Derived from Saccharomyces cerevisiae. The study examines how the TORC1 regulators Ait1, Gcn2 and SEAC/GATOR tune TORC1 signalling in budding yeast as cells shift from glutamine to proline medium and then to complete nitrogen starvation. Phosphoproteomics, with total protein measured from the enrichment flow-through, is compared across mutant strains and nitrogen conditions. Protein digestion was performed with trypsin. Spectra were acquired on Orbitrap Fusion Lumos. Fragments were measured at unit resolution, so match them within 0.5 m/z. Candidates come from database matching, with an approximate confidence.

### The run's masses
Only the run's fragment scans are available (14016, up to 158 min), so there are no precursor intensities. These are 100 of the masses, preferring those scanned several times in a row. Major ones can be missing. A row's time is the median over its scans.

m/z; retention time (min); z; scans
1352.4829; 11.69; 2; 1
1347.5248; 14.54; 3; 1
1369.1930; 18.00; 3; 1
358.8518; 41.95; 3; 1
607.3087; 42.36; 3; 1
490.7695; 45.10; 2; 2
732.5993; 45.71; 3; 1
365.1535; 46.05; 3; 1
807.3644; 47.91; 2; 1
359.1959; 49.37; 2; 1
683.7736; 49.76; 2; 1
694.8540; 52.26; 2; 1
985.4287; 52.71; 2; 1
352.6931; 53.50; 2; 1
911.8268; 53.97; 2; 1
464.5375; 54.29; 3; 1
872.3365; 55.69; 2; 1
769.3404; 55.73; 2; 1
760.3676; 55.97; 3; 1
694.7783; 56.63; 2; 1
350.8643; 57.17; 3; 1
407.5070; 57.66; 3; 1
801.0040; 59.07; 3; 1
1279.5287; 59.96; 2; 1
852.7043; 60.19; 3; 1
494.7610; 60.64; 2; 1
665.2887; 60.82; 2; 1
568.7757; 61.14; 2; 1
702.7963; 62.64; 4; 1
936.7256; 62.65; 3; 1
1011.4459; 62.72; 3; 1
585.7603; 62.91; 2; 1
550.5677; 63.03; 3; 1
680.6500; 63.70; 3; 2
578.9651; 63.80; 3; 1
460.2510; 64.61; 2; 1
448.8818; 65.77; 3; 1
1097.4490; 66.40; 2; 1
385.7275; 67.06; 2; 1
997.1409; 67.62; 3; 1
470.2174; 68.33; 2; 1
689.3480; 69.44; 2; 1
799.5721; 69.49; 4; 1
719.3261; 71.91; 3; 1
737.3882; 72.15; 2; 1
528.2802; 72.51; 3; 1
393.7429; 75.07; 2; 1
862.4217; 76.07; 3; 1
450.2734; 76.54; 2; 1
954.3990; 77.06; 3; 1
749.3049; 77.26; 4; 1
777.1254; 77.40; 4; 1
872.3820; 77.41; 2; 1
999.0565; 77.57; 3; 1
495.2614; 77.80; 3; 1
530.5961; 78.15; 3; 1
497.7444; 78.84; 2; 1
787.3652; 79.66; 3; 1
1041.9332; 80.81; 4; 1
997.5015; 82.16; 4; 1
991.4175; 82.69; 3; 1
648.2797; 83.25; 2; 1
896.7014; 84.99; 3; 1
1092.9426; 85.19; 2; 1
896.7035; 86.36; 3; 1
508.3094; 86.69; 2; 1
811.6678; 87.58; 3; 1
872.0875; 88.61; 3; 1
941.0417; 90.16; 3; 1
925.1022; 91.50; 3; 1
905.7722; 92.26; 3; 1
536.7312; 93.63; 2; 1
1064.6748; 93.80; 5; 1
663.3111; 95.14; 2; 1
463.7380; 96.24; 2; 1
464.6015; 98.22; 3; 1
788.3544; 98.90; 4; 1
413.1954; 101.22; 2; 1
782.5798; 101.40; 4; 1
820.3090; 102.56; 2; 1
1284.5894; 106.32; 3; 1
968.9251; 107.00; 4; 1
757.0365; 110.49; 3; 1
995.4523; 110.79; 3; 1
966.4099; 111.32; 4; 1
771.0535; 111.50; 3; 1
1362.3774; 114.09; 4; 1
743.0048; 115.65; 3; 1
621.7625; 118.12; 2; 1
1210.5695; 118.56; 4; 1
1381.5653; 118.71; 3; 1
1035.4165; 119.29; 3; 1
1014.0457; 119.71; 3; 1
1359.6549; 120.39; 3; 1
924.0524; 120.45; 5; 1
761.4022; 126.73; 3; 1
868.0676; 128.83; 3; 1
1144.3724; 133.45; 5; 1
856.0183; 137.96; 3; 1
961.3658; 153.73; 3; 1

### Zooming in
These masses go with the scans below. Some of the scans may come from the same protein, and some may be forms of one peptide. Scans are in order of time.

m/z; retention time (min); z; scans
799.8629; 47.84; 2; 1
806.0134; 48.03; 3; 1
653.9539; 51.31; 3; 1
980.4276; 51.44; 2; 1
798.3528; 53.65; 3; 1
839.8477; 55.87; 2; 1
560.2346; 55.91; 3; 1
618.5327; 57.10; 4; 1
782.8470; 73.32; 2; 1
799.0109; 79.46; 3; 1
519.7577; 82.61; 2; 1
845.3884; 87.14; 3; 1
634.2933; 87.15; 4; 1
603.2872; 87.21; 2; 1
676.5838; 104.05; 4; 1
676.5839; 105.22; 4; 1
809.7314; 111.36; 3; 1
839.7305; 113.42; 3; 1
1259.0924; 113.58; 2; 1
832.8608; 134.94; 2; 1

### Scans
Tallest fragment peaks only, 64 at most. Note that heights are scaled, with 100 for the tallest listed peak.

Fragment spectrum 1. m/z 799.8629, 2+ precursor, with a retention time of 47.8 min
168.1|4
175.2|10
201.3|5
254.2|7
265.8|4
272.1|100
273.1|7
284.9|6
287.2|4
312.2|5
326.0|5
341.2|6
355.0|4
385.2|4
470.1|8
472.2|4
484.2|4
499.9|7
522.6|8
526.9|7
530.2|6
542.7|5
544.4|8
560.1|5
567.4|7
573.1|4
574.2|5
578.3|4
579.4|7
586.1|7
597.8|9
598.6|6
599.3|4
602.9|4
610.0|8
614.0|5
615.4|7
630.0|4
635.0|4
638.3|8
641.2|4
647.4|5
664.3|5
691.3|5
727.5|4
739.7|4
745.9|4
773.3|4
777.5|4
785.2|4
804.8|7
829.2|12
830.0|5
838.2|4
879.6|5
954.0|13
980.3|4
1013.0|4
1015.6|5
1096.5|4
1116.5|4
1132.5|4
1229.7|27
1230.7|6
ID: PSSLTKTESNS(ph)DPR [35%]; PSSLTKT(ph)ESNSDPR [30%]; PSSLTKTES(ph)NSDPR [20%]; none of these [15%]
From: Polyamine transporter 4 (TPO4, Q12256), if the peptide is right
Annotated peaks, assuming the first:
175.2: y1
272.1: y2 or b3
385.2: b4
1015.6: y9-H3PO4
1096.5: y9-NH3
1116.5: y10-H3PO4
1229.7: y11-H3PO4 or b12-H3PO4

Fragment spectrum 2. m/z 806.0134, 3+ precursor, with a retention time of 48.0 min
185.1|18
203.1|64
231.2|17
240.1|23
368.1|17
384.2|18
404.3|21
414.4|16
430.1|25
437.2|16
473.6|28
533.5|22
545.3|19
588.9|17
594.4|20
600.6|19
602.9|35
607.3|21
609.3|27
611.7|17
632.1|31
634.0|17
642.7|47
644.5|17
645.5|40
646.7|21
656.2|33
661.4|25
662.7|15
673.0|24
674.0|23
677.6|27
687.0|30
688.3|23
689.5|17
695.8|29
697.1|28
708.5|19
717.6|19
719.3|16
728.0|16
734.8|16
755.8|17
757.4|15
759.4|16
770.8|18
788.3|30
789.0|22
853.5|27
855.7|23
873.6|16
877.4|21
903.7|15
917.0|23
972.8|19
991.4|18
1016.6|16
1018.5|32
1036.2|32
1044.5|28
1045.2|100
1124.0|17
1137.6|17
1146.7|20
ID: TEGS(ph)EQEGENEKDEEIKQEK [85%]; T(ph)EGSEQEGENEKDEEIKQEK [10%]
From: RNA polymerase II-associated protein 1 (PAF1, P38351)
Annotated peaks, assuming the first:
203.1: a2
231.2: b2
404.3: y3
437.2: b4-H2O
645.5: y5
695.8: y11++
788.3: y13++
877.4: b15-H2O++
917.0: y15++
1018.5: y8
1044.5: y18-H3PO4++
1146.7: y9

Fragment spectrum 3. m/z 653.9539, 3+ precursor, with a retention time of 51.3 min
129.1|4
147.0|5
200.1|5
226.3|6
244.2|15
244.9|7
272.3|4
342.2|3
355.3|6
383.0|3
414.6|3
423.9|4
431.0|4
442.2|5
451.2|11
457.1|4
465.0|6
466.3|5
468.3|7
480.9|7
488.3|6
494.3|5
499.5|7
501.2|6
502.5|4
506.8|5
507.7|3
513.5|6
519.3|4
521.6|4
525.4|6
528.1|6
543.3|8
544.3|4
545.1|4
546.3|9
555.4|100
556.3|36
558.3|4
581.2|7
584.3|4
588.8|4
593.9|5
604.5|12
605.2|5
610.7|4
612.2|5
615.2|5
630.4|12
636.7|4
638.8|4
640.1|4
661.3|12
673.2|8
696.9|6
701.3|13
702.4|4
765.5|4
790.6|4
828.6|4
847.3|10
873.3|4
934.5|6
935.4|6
ID: RGDITSAGS(ph)TSGEDSSQPK [50%]; RGDITSAGST(ph)SGEDSSQPK [30%]; RGDITSAGSTS(ph)GEDSSQPK [20%]
From: Uncharacterized protein YMR124W (YMR124W, P39523)
Annotated peaks, assuming the first:
244.2: y2
543.3: b5
544.3: b5 iso1
546.3: y5
630.4: y12++ or b6
661.3: y6
701.3: b7
847.3: y8
934.5: y9

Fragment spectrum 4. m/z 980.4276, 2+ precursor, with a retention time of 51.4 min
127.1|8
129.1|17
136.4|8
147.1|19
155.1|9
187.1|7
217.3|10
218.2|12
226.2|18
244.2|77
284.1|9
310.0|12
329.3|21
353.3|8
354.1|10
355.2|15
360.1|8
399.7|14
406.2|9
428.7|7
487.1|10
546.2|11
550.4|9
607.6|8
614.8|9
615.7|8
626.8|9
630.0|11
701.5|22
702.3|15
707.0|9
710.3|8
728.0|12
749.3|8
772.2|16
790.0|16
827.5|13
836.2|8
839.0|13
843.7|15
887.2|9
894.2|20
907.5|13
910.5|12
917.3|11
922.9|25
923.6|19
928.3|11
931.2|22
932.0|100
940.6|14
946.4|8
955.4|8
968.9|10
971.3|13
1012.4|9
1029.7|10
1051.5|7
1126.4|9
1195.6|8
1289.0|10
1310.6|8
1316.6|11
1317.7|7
ID: RGDITSAGSTS(ph)GEDSSQPK [60%]; RGDITSAGS(ph)TSGEDSSQPK [20%]; RGDITSAGST(ph)SGEDSSQPK [10%]; RGDITSAGSTSGEDS(ph)SQPK [5%]
From: Uncharacterized protein YMR124W (YMR124W, P39523)
Annotated peaks, assuming the first:
129.1: a1 or y1-H2O
147.1: y1
226.2: y2-H2O
244.2: y2
329.3: b3
355.2: y3-NH3
546.2: y5
701.5: b7
827.5: b9-H2O
928.3: b10-H2O
946.4: b10
971.3: precursor-H2O++
1316.6: b14-H3PO4
1317.7: b14-H3PO4 iso1

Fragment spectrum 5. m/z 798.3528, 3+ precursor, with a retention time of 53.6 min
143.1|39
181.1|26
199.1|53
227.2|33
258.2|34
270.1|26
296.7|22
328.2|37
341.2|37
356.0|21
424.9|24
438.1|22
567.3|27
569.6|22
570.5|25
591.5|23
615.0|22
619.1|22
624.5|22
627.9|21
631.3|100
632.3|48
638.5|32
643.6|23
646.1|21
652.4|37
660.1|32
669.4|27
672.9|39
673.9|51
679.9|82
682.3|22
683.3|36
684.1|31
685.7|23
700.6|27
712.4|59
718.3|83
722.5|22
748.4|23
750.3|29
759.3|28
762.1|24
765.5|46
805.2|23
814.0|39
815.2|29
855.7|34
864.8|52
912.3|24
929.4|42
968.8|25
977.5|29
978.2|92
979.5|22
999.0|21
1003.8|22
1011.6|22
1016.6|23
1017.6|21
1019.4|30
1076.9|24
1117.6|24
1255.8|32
ID: AADT(ph)PETSDAVHTEQKPEEEK at M+1 [95%]
From: RNA polymerase II-associated protein 1 (PAF1, P38351)
Annotated peaks:
143.1: b2
258.2: b3
341.2: b4-H3PO4
438.1: b5-H3PO4
567.3: b6-H3PO4
569.6: b11++
627.9: y10++
631.3: y5
632.3: y5 iso1
638.5: b12++
652.4: y17+++
673.9: b19-H3PO4+++
679.9: b13-H2O++ or y18-H3PO4+++
759.3: y6
765.5: precursor-H3PO4+++
814.0: y14++
864.8: y15++
977.5: y17++
1016.6: y8
1117.6: y9

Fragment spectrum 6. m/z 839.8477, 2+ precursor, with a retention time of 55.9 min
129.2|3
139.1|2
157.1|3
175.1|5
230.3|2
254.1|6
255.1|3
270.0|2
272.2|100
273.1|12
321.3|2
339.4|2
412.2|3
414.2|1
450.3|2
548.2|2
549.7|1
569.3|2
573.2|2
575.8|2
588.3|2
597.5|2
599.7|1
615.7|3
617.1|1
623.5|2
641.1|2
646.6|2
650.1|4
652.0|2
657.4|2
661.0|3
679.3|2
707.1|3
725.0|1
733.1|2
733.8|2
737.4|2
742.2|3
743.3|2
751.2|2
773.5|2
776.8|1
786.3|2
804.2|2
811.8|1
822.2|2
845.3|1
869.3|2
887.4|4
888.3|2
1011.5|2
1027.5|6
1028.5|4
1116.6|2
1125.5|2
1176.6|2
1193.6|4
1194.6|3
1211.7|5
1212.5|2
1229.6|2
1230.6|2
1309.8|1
ID: PSS(ph)LTKTESNS(ph)DPR [25%]; PS(ph)SLTKTESNS(ph)DPR [20%]; PSS(ph)LTKTES(ph)NSDPR [15%]; PS(ph)SLTKTES(ph)NSDPR [10%]; none of these [30%]
From: Polyamine transporter 4 (TPO4, Q12256), if the peptide is right
Annotated peaks, assuming the first:
175.1: y1
272.2: y2
548.2: b5-H2O
650.1: y5-H2O
657.4: y6-H3PO4
786.3: y7-H3PO4
887.4: y8-H3PO4
888.3: y8-H3PO4 iso1
1027.5: b10-H3PO4
1028.5: b10-H3PO4 iso1
1116.6: y10-H3PO4
1229.6: y11-H3PO4

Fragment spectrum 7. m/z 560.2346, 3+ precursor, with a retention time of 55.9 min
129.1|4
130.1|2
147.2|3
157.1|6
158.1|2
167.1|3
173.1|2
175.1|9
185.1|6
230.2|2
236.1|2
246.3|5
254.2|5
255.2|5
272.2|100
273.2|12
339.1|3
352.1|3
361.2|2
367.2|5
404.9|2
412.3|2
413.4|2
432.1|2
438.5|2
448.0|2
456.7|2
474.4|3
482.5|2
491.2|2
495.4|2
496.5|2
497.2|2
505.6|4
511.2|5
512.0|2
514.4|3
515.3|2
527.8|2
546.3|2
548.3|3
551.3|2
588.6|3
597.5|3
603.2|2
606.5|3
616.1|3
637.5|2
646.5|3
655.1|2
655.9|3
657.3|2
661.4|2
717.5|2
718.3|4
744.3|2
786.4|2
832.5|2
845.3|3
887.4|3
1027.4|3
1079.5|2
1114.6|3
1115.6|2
ID: PSS(ph)LTKTES(ph)NSDPR [60%]; PSS(ph)LT(ph)KTESNSDPR [10%]; PS(ph)SLTKTES(ph)NSDPR [10%]; PSS(ph)LTKT(ph)ESNSDPR [5%]; none of these [15%]
From: Polyamine transporter 4 (TPO4, Q12256)
Annotated peaks, assuming the first:
167.1: b2-H2O
175.1: y1
185.1: b2
255.2: y2-NH3
272.2: y2
352.1: b3
367.2: b4-H3PO4
474.4: y4
786.4: y7-H3PO4
887.4: y8-H3PO4

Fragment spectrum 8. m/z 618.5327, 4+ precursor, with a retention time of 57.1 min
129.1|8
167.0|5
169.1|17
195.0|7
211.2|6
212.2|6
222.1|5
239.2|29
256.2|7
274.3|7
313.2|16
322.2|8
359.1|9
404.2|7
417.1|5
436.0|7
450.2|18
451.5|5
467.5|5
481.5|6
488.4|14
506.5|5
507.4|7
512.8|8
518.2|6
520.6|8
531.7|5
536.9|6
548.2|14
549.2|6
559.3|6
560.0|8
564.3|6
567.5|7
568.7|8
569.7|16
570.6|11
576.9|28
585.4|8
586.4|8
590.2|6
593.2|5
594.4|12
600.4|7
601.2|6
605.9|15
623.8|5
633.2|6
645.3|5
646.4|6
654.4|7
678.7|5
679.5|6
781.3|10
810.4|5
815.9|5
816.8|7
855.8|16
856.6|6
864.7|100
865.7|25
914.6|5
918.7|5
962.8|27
ID: THT(ph)QPVPASFDREDGQHAQNR [95%]
From: Polyamine transporter 4 (TPO4, Q12256)
Annotated peaks:
239.2: b2
274.3: b5-H3PO4++
313.2: y5++
322.2: b3-H3PO4
417.1: y3
450.2: b4-H3PO4
451.5: b9-H3PO4++
488.4: y4
548.2: b4
549.2: b4 iso1
576.9: y15+++
594.4: precursor-H3PO4++++
605.9: y10++
645.3: b5
646.4: b6-H3PO4
810.4: y7
864.7: y15++
962.8: y17++

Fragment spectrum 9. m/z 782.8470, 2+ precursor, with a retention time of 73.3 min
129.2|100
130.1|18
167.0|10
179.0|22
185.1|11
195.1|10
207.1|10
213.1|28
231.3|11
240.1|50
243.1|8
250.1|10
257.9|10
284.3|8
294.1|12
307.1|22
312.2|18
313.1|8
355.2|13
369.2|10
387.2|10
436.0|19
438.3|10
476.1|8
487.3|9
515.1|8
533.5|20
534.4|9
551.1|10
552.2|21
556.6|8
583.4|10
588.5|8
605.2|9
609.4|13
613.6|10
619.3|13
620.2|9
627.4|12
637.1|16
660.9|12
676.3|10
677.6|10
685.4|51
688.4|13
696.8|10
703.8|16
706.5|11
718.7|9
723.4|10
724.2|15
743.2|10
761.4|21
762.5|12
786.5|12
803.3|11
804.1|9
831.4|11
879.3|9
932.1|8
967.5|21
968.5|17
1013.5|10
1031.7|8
ID: ETVGIHS(ph)PIDEKC(cam) [99%]
From: Cysteine protease ATG4 (ATG4, P53867)
Annotated peaks:
179.0: y1
213.1: b2-H2O
307.1: y2
312.2: b3-H2O
369.2: b4-H2O
387.2: b4
436.0: y3
551.1: y4
619.3: b6-H2O
637.1: b6
761.4: y6
762.5: y6 iso1
803.3: b8-H3PO4
967.5: y8-H3PO4

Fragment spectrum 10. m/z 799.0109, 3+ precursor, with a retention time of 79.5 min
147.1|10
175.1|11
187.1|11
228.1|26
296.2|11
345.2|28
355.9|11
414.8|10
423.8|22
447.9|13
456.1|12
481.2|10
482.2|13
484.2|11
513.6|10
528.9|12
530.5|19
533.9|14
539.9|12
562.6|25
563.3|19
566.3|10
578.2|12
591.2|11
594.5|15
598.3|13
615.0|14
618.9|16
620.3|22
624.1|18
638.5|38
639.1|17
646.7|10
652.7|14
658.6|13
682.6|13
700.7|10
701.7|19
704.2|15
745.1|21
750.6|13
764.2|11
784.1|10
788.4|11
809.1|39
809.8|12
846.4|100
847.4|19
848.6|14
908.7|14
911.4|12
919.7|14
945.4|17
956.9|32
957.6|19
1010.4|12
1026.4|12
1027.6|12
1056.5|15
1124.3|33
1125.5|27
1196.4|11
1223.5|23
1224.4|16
ID: S(ph)GSHSNDEDDVVQVPETSSPTK [40%]; SGSHS(ph)NDEDDVVQVPETSSPTK [30%]; SGS(ph)HSNDEDDVVQVPETSSPTK [20%]
From: ATP-dependent helicase FUN30 (FUN30, P31380)
Annotated peaks, assuming the first:
147.1: y1
345.2: y3
423.8: y8++
447.9: b8++
513.6: b10-H3PO4++
562.6: b10++
563.3: b11-H3PO4++
620.3: y6
652.7: b12-H2O++
846.4: y8
847.4: y8 iso1
911.4: b9-H3PO4
945.4: y9
1026.4: b10-H3PO4 or b19++
1056.5: y10-NH3
1124.3: b10
1125.5: b10 iso1
1223.5: b11
1224.4: b11 iso1

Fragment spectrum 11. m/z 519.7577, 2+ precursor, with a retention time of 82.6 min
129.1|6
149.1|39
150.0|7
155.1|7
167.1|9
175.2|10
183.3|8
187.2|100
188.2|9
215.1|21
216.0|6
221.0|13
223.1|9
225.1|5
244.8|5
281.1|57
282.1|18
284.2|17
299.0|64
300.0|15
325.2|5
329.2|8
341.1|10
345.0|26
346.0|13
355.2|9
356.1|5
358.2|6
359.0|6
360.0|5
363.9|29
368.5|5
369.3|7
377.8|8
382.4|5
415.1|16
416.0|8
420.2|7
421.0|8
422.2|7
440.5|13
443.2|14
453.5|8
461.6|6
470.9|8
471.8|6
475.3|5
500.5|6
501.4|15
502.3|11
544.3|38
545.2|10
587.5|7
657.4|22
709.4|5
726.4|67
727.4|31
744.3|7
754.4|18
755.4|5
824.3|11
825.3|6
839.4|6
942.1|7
ID: TLS(ph)LTNGPR [98%]
From: Uncharacterized protein YMR124W (YMR124W, P39523)
Annotated peaks:
175.2: y1
187.2: a2
215.1: b2
284.2: b3-H3PO4
329.2: y3
363.9: y7-H3PO4++
420.2: y8-H3PO4++
443.2: y4
544.3: y5
545.2: y5 iso1
657.4: y6
726.4: y7-H3PO4
727.4: y7-H3PO4 iso1
824.3: y7
825.3: y7 iso1
839.4: y8-H3PO4

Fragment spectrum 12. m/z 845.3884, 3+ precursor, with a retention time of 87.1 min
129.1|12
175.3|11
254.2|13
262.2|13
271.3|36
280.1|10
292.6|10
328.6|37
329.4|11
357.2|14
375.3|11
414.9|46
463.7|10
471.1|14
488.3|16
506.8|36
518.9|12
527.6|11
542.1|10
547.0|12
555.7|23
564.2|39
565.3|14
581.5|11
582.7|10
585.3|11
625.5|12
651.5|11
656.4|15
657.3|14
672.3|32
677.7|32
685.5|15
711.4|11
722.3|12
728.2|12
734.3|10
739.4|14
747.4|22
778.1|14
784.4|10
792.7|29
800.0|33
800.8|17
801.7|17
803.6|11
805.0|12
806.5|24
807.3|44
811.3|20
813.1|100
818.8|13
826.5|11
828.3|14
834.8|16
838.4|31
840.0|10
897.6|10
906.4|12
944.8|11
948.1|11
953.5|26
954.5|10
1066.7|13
ID: RRLDDGDS(ph)DDENLDVNHIISR [99%]
From: RNA polymerase II-associated protein 1 (PAF1, P38351)
Annotated peaks:
129.1: a1
262.2: y2
271.3: b4++
328.6: b5++
357.2: y3-H2O or b6++
375.3: y3
414.9: b7++
488.3: y4
506.8: b9-H3PO4++
555.7: b9++
564.2: b10-H3PO4++
625.5: y5
656.4: b5
677.7: b11++
722.3: y6-NH3
739.4: y6
800.0: b14-H3PO4++
805.0: y14-H3PO4++
813.1: precursor-H3PO4+++
828.3: b7
838.4: y7
906.4: b16-H3PO4++
953.5: y8
954.5: y8 iso1
1066.7: y9

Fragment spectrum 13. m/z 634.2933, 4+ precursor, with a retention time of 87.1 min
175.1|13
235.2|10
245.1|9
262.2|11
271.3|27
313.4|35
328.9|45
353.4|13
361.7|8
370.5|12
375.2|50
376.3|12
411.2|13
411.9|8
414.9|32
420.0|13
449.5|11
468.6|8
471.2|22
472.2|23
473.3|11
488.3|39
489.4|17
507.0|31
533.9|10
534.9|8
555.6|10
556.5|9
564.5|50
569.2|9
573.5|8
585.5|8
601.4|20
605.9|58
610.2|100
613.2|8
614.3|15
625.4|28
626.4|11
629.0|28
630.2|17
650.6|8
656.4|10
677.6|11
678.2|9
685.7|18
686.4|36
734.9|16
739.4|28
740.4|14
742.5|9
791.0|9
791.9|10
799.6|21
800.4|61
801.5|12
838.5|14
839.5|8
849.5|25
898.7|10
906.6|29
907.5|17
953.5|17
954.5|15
The same neutral mass as scan 12, in a different charge state and at about the same time. The peaks in common include scan 12's b7++, y2, y3, y4, y5, y6, y7 and y8.
ID: RRLDDGDS(ph)DDENLDVNHIISR [99%]
From: RNA polymerase II-associated protein 1 (PAF1, P38351)
Annotated peaks:
175.1: y1
262.2: y2
271.3: b4++
313.4: y5++ or b2
328.9: b5++
375.2: y3
376.3: y3 iso1
414.9: b7++
488.3: y4
489.4: y4 iso1
507.0: b9-H3PO4++
533.9: y9++ or b14-H3PO4+++
564.5: b10-H3PO4++
610.2: precursor-H3PO4++++
613.2: b10++
625.4: y5
626.4: y5 iso1
629.0: b11-H3PO4++
656.4: b5
678.2: b11++
734.9: b12++
739.4: y6
740.4: y6 iso1
742.5: b13-H3PO4++
838.5: y7
839.5: y7 iso1
849.5: b15-H3PO4++
898.7: b15++
906.6: b16-H3PO4++
953.5: y8

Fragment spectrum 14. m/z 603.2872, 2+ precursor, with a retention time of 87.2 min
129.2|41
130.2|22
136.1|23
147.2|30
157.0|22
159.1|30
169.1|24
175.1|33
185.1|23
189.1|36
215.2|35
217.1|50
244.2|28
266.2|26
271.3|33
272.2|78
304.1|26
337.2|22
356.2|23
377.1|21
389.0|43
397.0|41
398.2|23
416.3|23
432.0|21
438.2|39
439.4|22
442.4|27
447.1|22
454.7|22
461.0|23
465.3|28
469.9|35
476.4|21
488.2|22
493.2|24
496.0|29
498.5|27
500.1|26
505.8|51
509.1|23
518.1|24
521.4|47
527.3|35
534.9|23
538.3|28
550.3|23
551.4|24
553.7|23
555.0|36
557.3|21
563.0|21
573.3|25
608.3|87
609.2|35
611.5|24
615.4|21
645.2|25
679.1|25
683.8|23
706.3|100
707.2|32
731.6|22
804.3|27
ID: SESPVPLGS(ph)PR [99%]
From: Mitochondrial-processing peptidase subunit beta (MAS1, P10507)
Annotated peaks:
175.1: y1
189.1: a2
217.1: b2
272.2: y2
304.1: b3
608.3: y6-H3PO4
609.2: y5
706.3: y6
707.2: y6 iso1

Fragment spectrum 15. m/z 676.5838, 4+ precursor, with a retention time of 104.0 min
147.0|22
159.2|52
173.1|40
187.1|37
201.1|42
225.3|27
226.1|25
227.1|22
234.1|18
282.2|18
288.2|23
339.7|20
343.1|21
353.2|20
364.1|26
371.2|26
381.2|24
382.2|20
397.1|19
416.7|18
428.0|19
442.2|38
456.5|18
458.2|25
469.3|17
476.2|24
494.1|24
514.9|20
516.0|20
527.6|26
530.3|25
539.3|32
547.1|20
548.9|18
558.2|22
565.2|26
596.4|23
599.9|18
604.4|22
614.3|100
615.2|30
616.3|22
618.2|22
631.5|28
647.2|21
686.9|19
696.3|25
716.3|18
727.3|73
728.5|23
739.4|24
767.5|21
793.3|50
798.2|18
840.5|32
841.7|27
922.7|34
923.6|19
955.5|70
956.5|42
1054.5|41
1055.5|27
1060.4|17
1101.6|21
ID: VSLSS(ph)PKSPQENDTVVDILGDAHSK [35%]; VSLSSPKS(ph)PQENDTVVDILGDAHSK [35%]; VSLS(ph)SPKSPQENDTVVDILGDAHSK [10%]; none of these [20%]
From: ADP-ribosylation factor-binding protein GGA1 (GGA1, Q06336)
Annotated peaks, assuming the first:
147.0: y1
159.2: a2
187.1: b2
234.1: y2
282.2: b3-H2O
371.2: y3
442.2: y4
614.3: y6
615.2: y6 iso1
716.3: b13-H2O++
727.3: y7
840.5: y8
955.5: y9
956.5: y9 iso1
1054.5: y10
1055.5: y10 iso1

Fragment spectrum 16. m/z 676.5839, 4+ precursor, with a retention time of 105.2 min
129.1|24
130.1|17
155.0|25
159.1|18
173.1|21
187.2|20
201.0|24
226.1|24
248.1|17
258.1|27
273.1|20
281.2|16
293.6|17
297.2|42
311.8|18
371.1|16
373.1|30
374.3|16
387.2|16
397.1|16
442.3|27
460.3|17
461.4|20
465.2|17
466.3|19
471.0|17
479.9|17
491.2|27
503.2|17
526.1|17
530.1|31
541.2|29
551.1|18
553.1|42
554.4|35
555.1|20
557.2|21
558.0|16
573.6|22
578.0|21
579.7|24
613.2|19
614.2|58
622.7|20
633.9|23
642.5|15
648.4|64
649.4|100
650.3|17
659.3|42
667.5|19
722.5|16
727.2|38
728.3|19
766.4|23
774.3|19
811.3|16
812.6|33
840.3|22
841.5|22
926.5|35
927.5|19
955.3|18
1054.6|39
ID: VSLSS(ph)PKSPQENDTVVDILGDAHSK [45%]; VSLSSPKS(ph)PQENDTVVDILGDAHSK [40%]; VSLSSPKSPQENDT(ph)VVDILGDAHSK [5%]; VSLS(ph)SPKSPQENDTVVDILGDAHSK [5%]
From: ADP-ribosylation factor-binding protein GGA1 (GGA1, Q06336)
Annotated peaks, assuming the first:
129.1: y1-H2O
159.1: a2
187.2: b2
371.1: y3
387.2: b4
442.3: y4
554.4: b5
557.2: y5
614.2: y6
642.5: y18+++
727.2: y7
728.3: y7 iso1
840.3: y8
955.3: y9
1054.6: y10

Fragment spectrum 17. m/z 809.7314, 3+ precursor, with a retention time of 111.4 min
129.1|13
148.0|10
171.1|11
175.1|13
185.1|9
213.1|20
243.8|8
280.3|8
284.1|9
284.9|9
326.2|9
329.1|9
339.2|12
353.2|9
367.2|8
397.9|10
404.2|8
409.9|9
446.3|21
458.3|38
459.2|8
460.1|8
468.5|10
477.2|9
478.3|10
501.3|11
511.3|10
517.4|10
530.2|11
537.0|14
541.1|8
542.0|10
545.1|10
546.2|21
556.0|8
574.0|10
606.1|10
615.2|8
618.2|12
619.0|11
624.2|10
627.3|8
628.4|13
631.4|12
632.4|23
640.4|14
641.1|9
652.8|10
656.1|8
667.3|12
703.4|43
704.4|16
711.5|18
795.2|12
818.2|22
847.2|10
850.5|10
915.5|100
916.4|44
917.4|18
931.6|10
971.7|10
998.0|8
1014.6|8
ID: VASSS(ph)PLKPTS(ph)PTVPDASVASLR [45%]; VAS(ph)SSPLKPTS(ph)PTVPDASVASLR [15%]; VASS(ph)SPLKPTS(ph)PTVPDASVASLR [15%]; VASSS(ph)PLKPTSPT(ph)VPDASVASLR [5%]; none of these [20%]
From: ATP-dependent helicase FUN30 (FUN30, P31380), if the peptide is right
Annotated peaks, assuming the first:
171.1: b2
175.1: y1
409.9: y8++
446.3: y4
458.3: y9++
511.3: b6-H3PO4
615.2: y6-NH3
632.4: y6
703.4: y7
704.4: y7 iso1
850.5: b8
915.5: y9
916.4: y9 iso1
1014.6: y10

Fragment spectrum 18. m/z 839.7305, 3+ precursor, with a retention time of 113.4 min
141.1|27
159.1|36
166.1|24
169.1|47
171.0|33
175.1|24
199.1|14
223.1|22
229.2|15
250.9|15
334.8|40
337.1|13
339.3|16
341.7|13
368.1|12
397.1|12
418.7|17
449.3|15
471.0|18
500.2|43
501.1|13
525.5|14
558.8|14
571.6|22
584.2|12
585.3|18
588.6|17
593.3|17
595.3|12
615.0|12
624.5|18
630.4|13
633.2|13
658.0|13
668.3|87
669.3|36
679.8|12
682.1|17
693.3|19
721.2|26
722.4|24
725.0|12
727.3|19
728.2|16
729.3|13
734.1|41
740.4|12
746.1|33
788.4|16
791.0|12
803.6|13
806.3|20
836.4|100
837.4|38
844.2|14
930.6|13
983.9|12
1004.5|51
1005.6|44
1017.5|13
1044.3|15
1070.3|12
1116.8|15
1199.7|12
ID: AVVEGFDETSAEPT(ph)PAPAPAPVER [85%]; none of these [15%]
From: ATP-dependent helicase FUN30 (FUN30, P31380)
Annotated peaks:
171.0: b2
175.1: y1
334.8: y6++
418.7: y8++
500.2: y4
501.1: y4 iso1
585.3: b6-H2O
668.3: y6
669.3: y6 iso1
806.3: b15++
836.4: y8
837.4: y8 iso1
1004.5: y10

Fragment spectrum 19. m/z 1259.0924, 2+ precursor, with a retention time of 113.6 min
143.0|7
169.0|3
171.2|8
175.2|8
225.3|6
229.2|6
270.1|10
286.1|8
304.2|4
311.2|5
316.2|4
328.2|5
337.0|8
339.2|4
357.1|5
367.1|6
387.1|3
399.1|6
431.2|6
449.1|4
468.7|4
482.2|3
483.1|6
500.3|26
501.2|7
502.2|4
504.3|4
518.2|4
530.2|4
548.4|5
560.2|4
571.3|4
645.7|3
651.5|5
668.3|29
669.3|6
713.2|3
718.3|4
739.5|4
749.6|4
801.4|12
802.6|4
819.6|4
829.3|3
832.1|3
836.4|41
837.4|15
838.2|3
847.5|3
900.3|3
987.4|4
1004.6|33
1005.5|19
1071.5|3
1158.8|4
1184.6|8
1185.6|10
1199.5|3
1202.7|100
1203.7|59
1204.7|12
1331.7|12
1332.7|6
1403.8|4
Same neutral mass as scan 18, in a different charge state and at about the same time. A modification may sit on another residue here, which would move the fragments between the two sites. Shared peaks include that scan's b2, y1, y4, y6, y8 and y10.
ID: AVVEGFDET(ph)SAEPTPAPAPAPVER [50%]; AVVEGFDETS(ph)AEPTPAPAPAPVER [45%]
From: ATP-dependent helicase FUN30 (FUN30, P31380)
Annotated peaks, assuming the first:
143.0: a2
171.2: b2
175.2: y1
270.1: b3
286.1: y2-H2O
304.2: y2
399.1: b4
482.2: y4-H2O
500.3: y4
501.2: y4 iso1
571.3: y5
668.3: y6
669.3: y6 iso1
718.3: b7
739.5: y7
829.3: b8-H2O
836.4: y8
837.4: y8 iso1
847.5: b8
1004.6: y10
1005.5: y10 iso1
1184.6: y12-H2O
1185.6: y12-NH3
1202.7: y12
1203.7: y12 iso1
1331.7: y13
1332.7: y13 iso1

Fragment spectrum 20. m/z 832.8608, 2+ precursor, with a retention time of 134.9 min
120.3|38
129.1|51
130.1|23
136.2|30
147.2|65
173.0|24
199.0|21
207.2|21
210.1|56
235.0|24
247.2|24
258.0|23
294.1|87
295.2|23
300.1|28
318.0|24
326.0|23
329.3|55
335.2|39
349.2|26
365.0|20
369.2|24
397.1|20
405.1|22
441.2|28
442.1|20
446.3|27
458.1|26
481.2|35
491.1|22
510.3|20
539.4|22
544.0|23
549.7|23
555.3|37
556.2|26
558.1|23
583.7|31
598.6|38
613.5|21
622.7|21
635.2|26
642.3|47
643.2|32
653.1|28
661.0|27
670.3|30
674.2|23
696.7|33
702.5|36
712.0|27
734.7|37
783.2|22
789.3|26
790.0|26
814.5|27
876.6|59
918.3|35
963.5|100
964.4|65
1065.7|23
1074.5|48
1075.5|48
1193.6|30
ID: AS(ph)SFTQSSFSNFFK [50%]; ASS(ph)FTQSSFSNFFK [40%]; ASSFT(ph)QSSFSNFFK [5%]
From: Uncharacterized protein YMR124W (YMR124W, P39523)
Annotated peaks, assuming the first:
120.3: imm. F
129.1: y1-H2O
147.2: y1
294.1: y2
326.0: b3
441.2: y3
555.3: y4
642.3: y5
670.3: y11++
674.2: a6
702.5: b6
789.3: b7 or y6
876.6: y7
963.5: y8
964.4: y8 iso1

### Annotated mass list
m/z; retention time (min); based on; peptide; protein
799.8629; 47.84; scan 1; PSSLTKTESNS(ph)DPR (only a guess); TPO4, if the peptide is right
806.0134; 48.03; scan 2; TEGS(ph)EQEGENEKDEEIKQEK (site uncertain); PAF1
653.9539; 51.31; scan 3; RGDITSAGS(ph)TSGEDSSQPK (site uncertain); YMR124W
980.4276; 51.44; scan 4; RGDITSAGSTS(ph)GEDSSQPK (site uncertain); YMR124W
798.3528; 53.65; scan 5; AADT(ph)PETSDAVHTEQKPEEEK at M+1; PAF1
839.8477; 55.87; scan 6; PSS(ph)LTKTESNS(ph)DPR (only a guess); TPO4, if the peptide is right
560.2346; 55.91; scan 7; PSS(ph)LTKTES(ph)NSDPR (site uncertain); TPO4
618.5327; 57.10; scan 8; THT(ph)QPVPASFDREDGQHAQNR; TPO4
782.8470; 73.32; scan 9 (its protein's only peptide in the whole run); ETVGIHS(ph)PIDEKC(cam); ATG4 (rests on one peptide)
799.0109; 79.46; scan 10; S(ph)GSHSNDEDDVVQVPETSSPTK (site uncertain); FUN30
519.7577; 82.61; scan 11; TLS(ph)LTNGPR; YMR124W
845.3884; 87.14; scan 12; RRLDDGDS(ph)DDENLDVNHIISR; PAF1
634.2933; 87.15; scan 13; RRLDDGDS(ph)DDENLDVNHIISR; PAF1
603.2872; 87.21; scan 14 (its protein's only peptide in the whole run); SESPVPLGS(ph)PR; MAS1 (rests on one peptide)
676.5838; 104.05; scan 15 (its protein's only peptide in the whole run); VSLSS(ph)PKSPQENDTVVDILGDAHSK (site uncertain); GGA1 (rests on one peptide)
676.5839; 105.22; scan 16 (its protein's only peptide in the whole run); VSLSS(ph)PKSPQENDTVVDILGDAHSK (site uncertain); GGA1 (rests on one peptide)
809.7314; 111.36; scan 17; VASSS(ph)PLKPTS(ph)PTVPDASVASLR (only a guess); FUN30, if the peptide is right
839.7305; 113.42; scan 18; AVVEGFDETSAEPT(ph)PAPAPAPVER; FUN30
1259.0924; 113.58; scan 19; AVVEGFDET(ph)SAEPTPAPAPAPVER (site uncertain); FUN30
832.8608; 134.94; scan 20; AS(ph)SFTQSSFSNFFK (site uncertain); YMR124W

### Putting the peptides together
- Scans 2, 5, 12 and 13: 3 peptides of RNA polymerase II-associated protein 1 (PAF1, P38351). These scans cover residues 140-160, 385-404 and 419-439 of its 445 residues.
- Scans 3, 4, 11 and 20: 3 peptides of Uncharacterized protein YMR124W (YMR124W, P39523). These scans cover residues 137-150, 346-354 and 787-805 of its 943 residues.
- Scans 7 and 8: 2 peptides of Polyamine transporter 4 (TPO4, Q12256). These scans cover residues 2-15 and 606-626 of its 659 residues. Scans 1 and 6 may belong here too.
- Scans 10, 18 and 19: 2 peptides of ATP-dependent helicase FUN30 (FUN30, P31380). These scans cover residues 2-23 and 442-465 of its 1131 residues. Scan 17 may belong here too.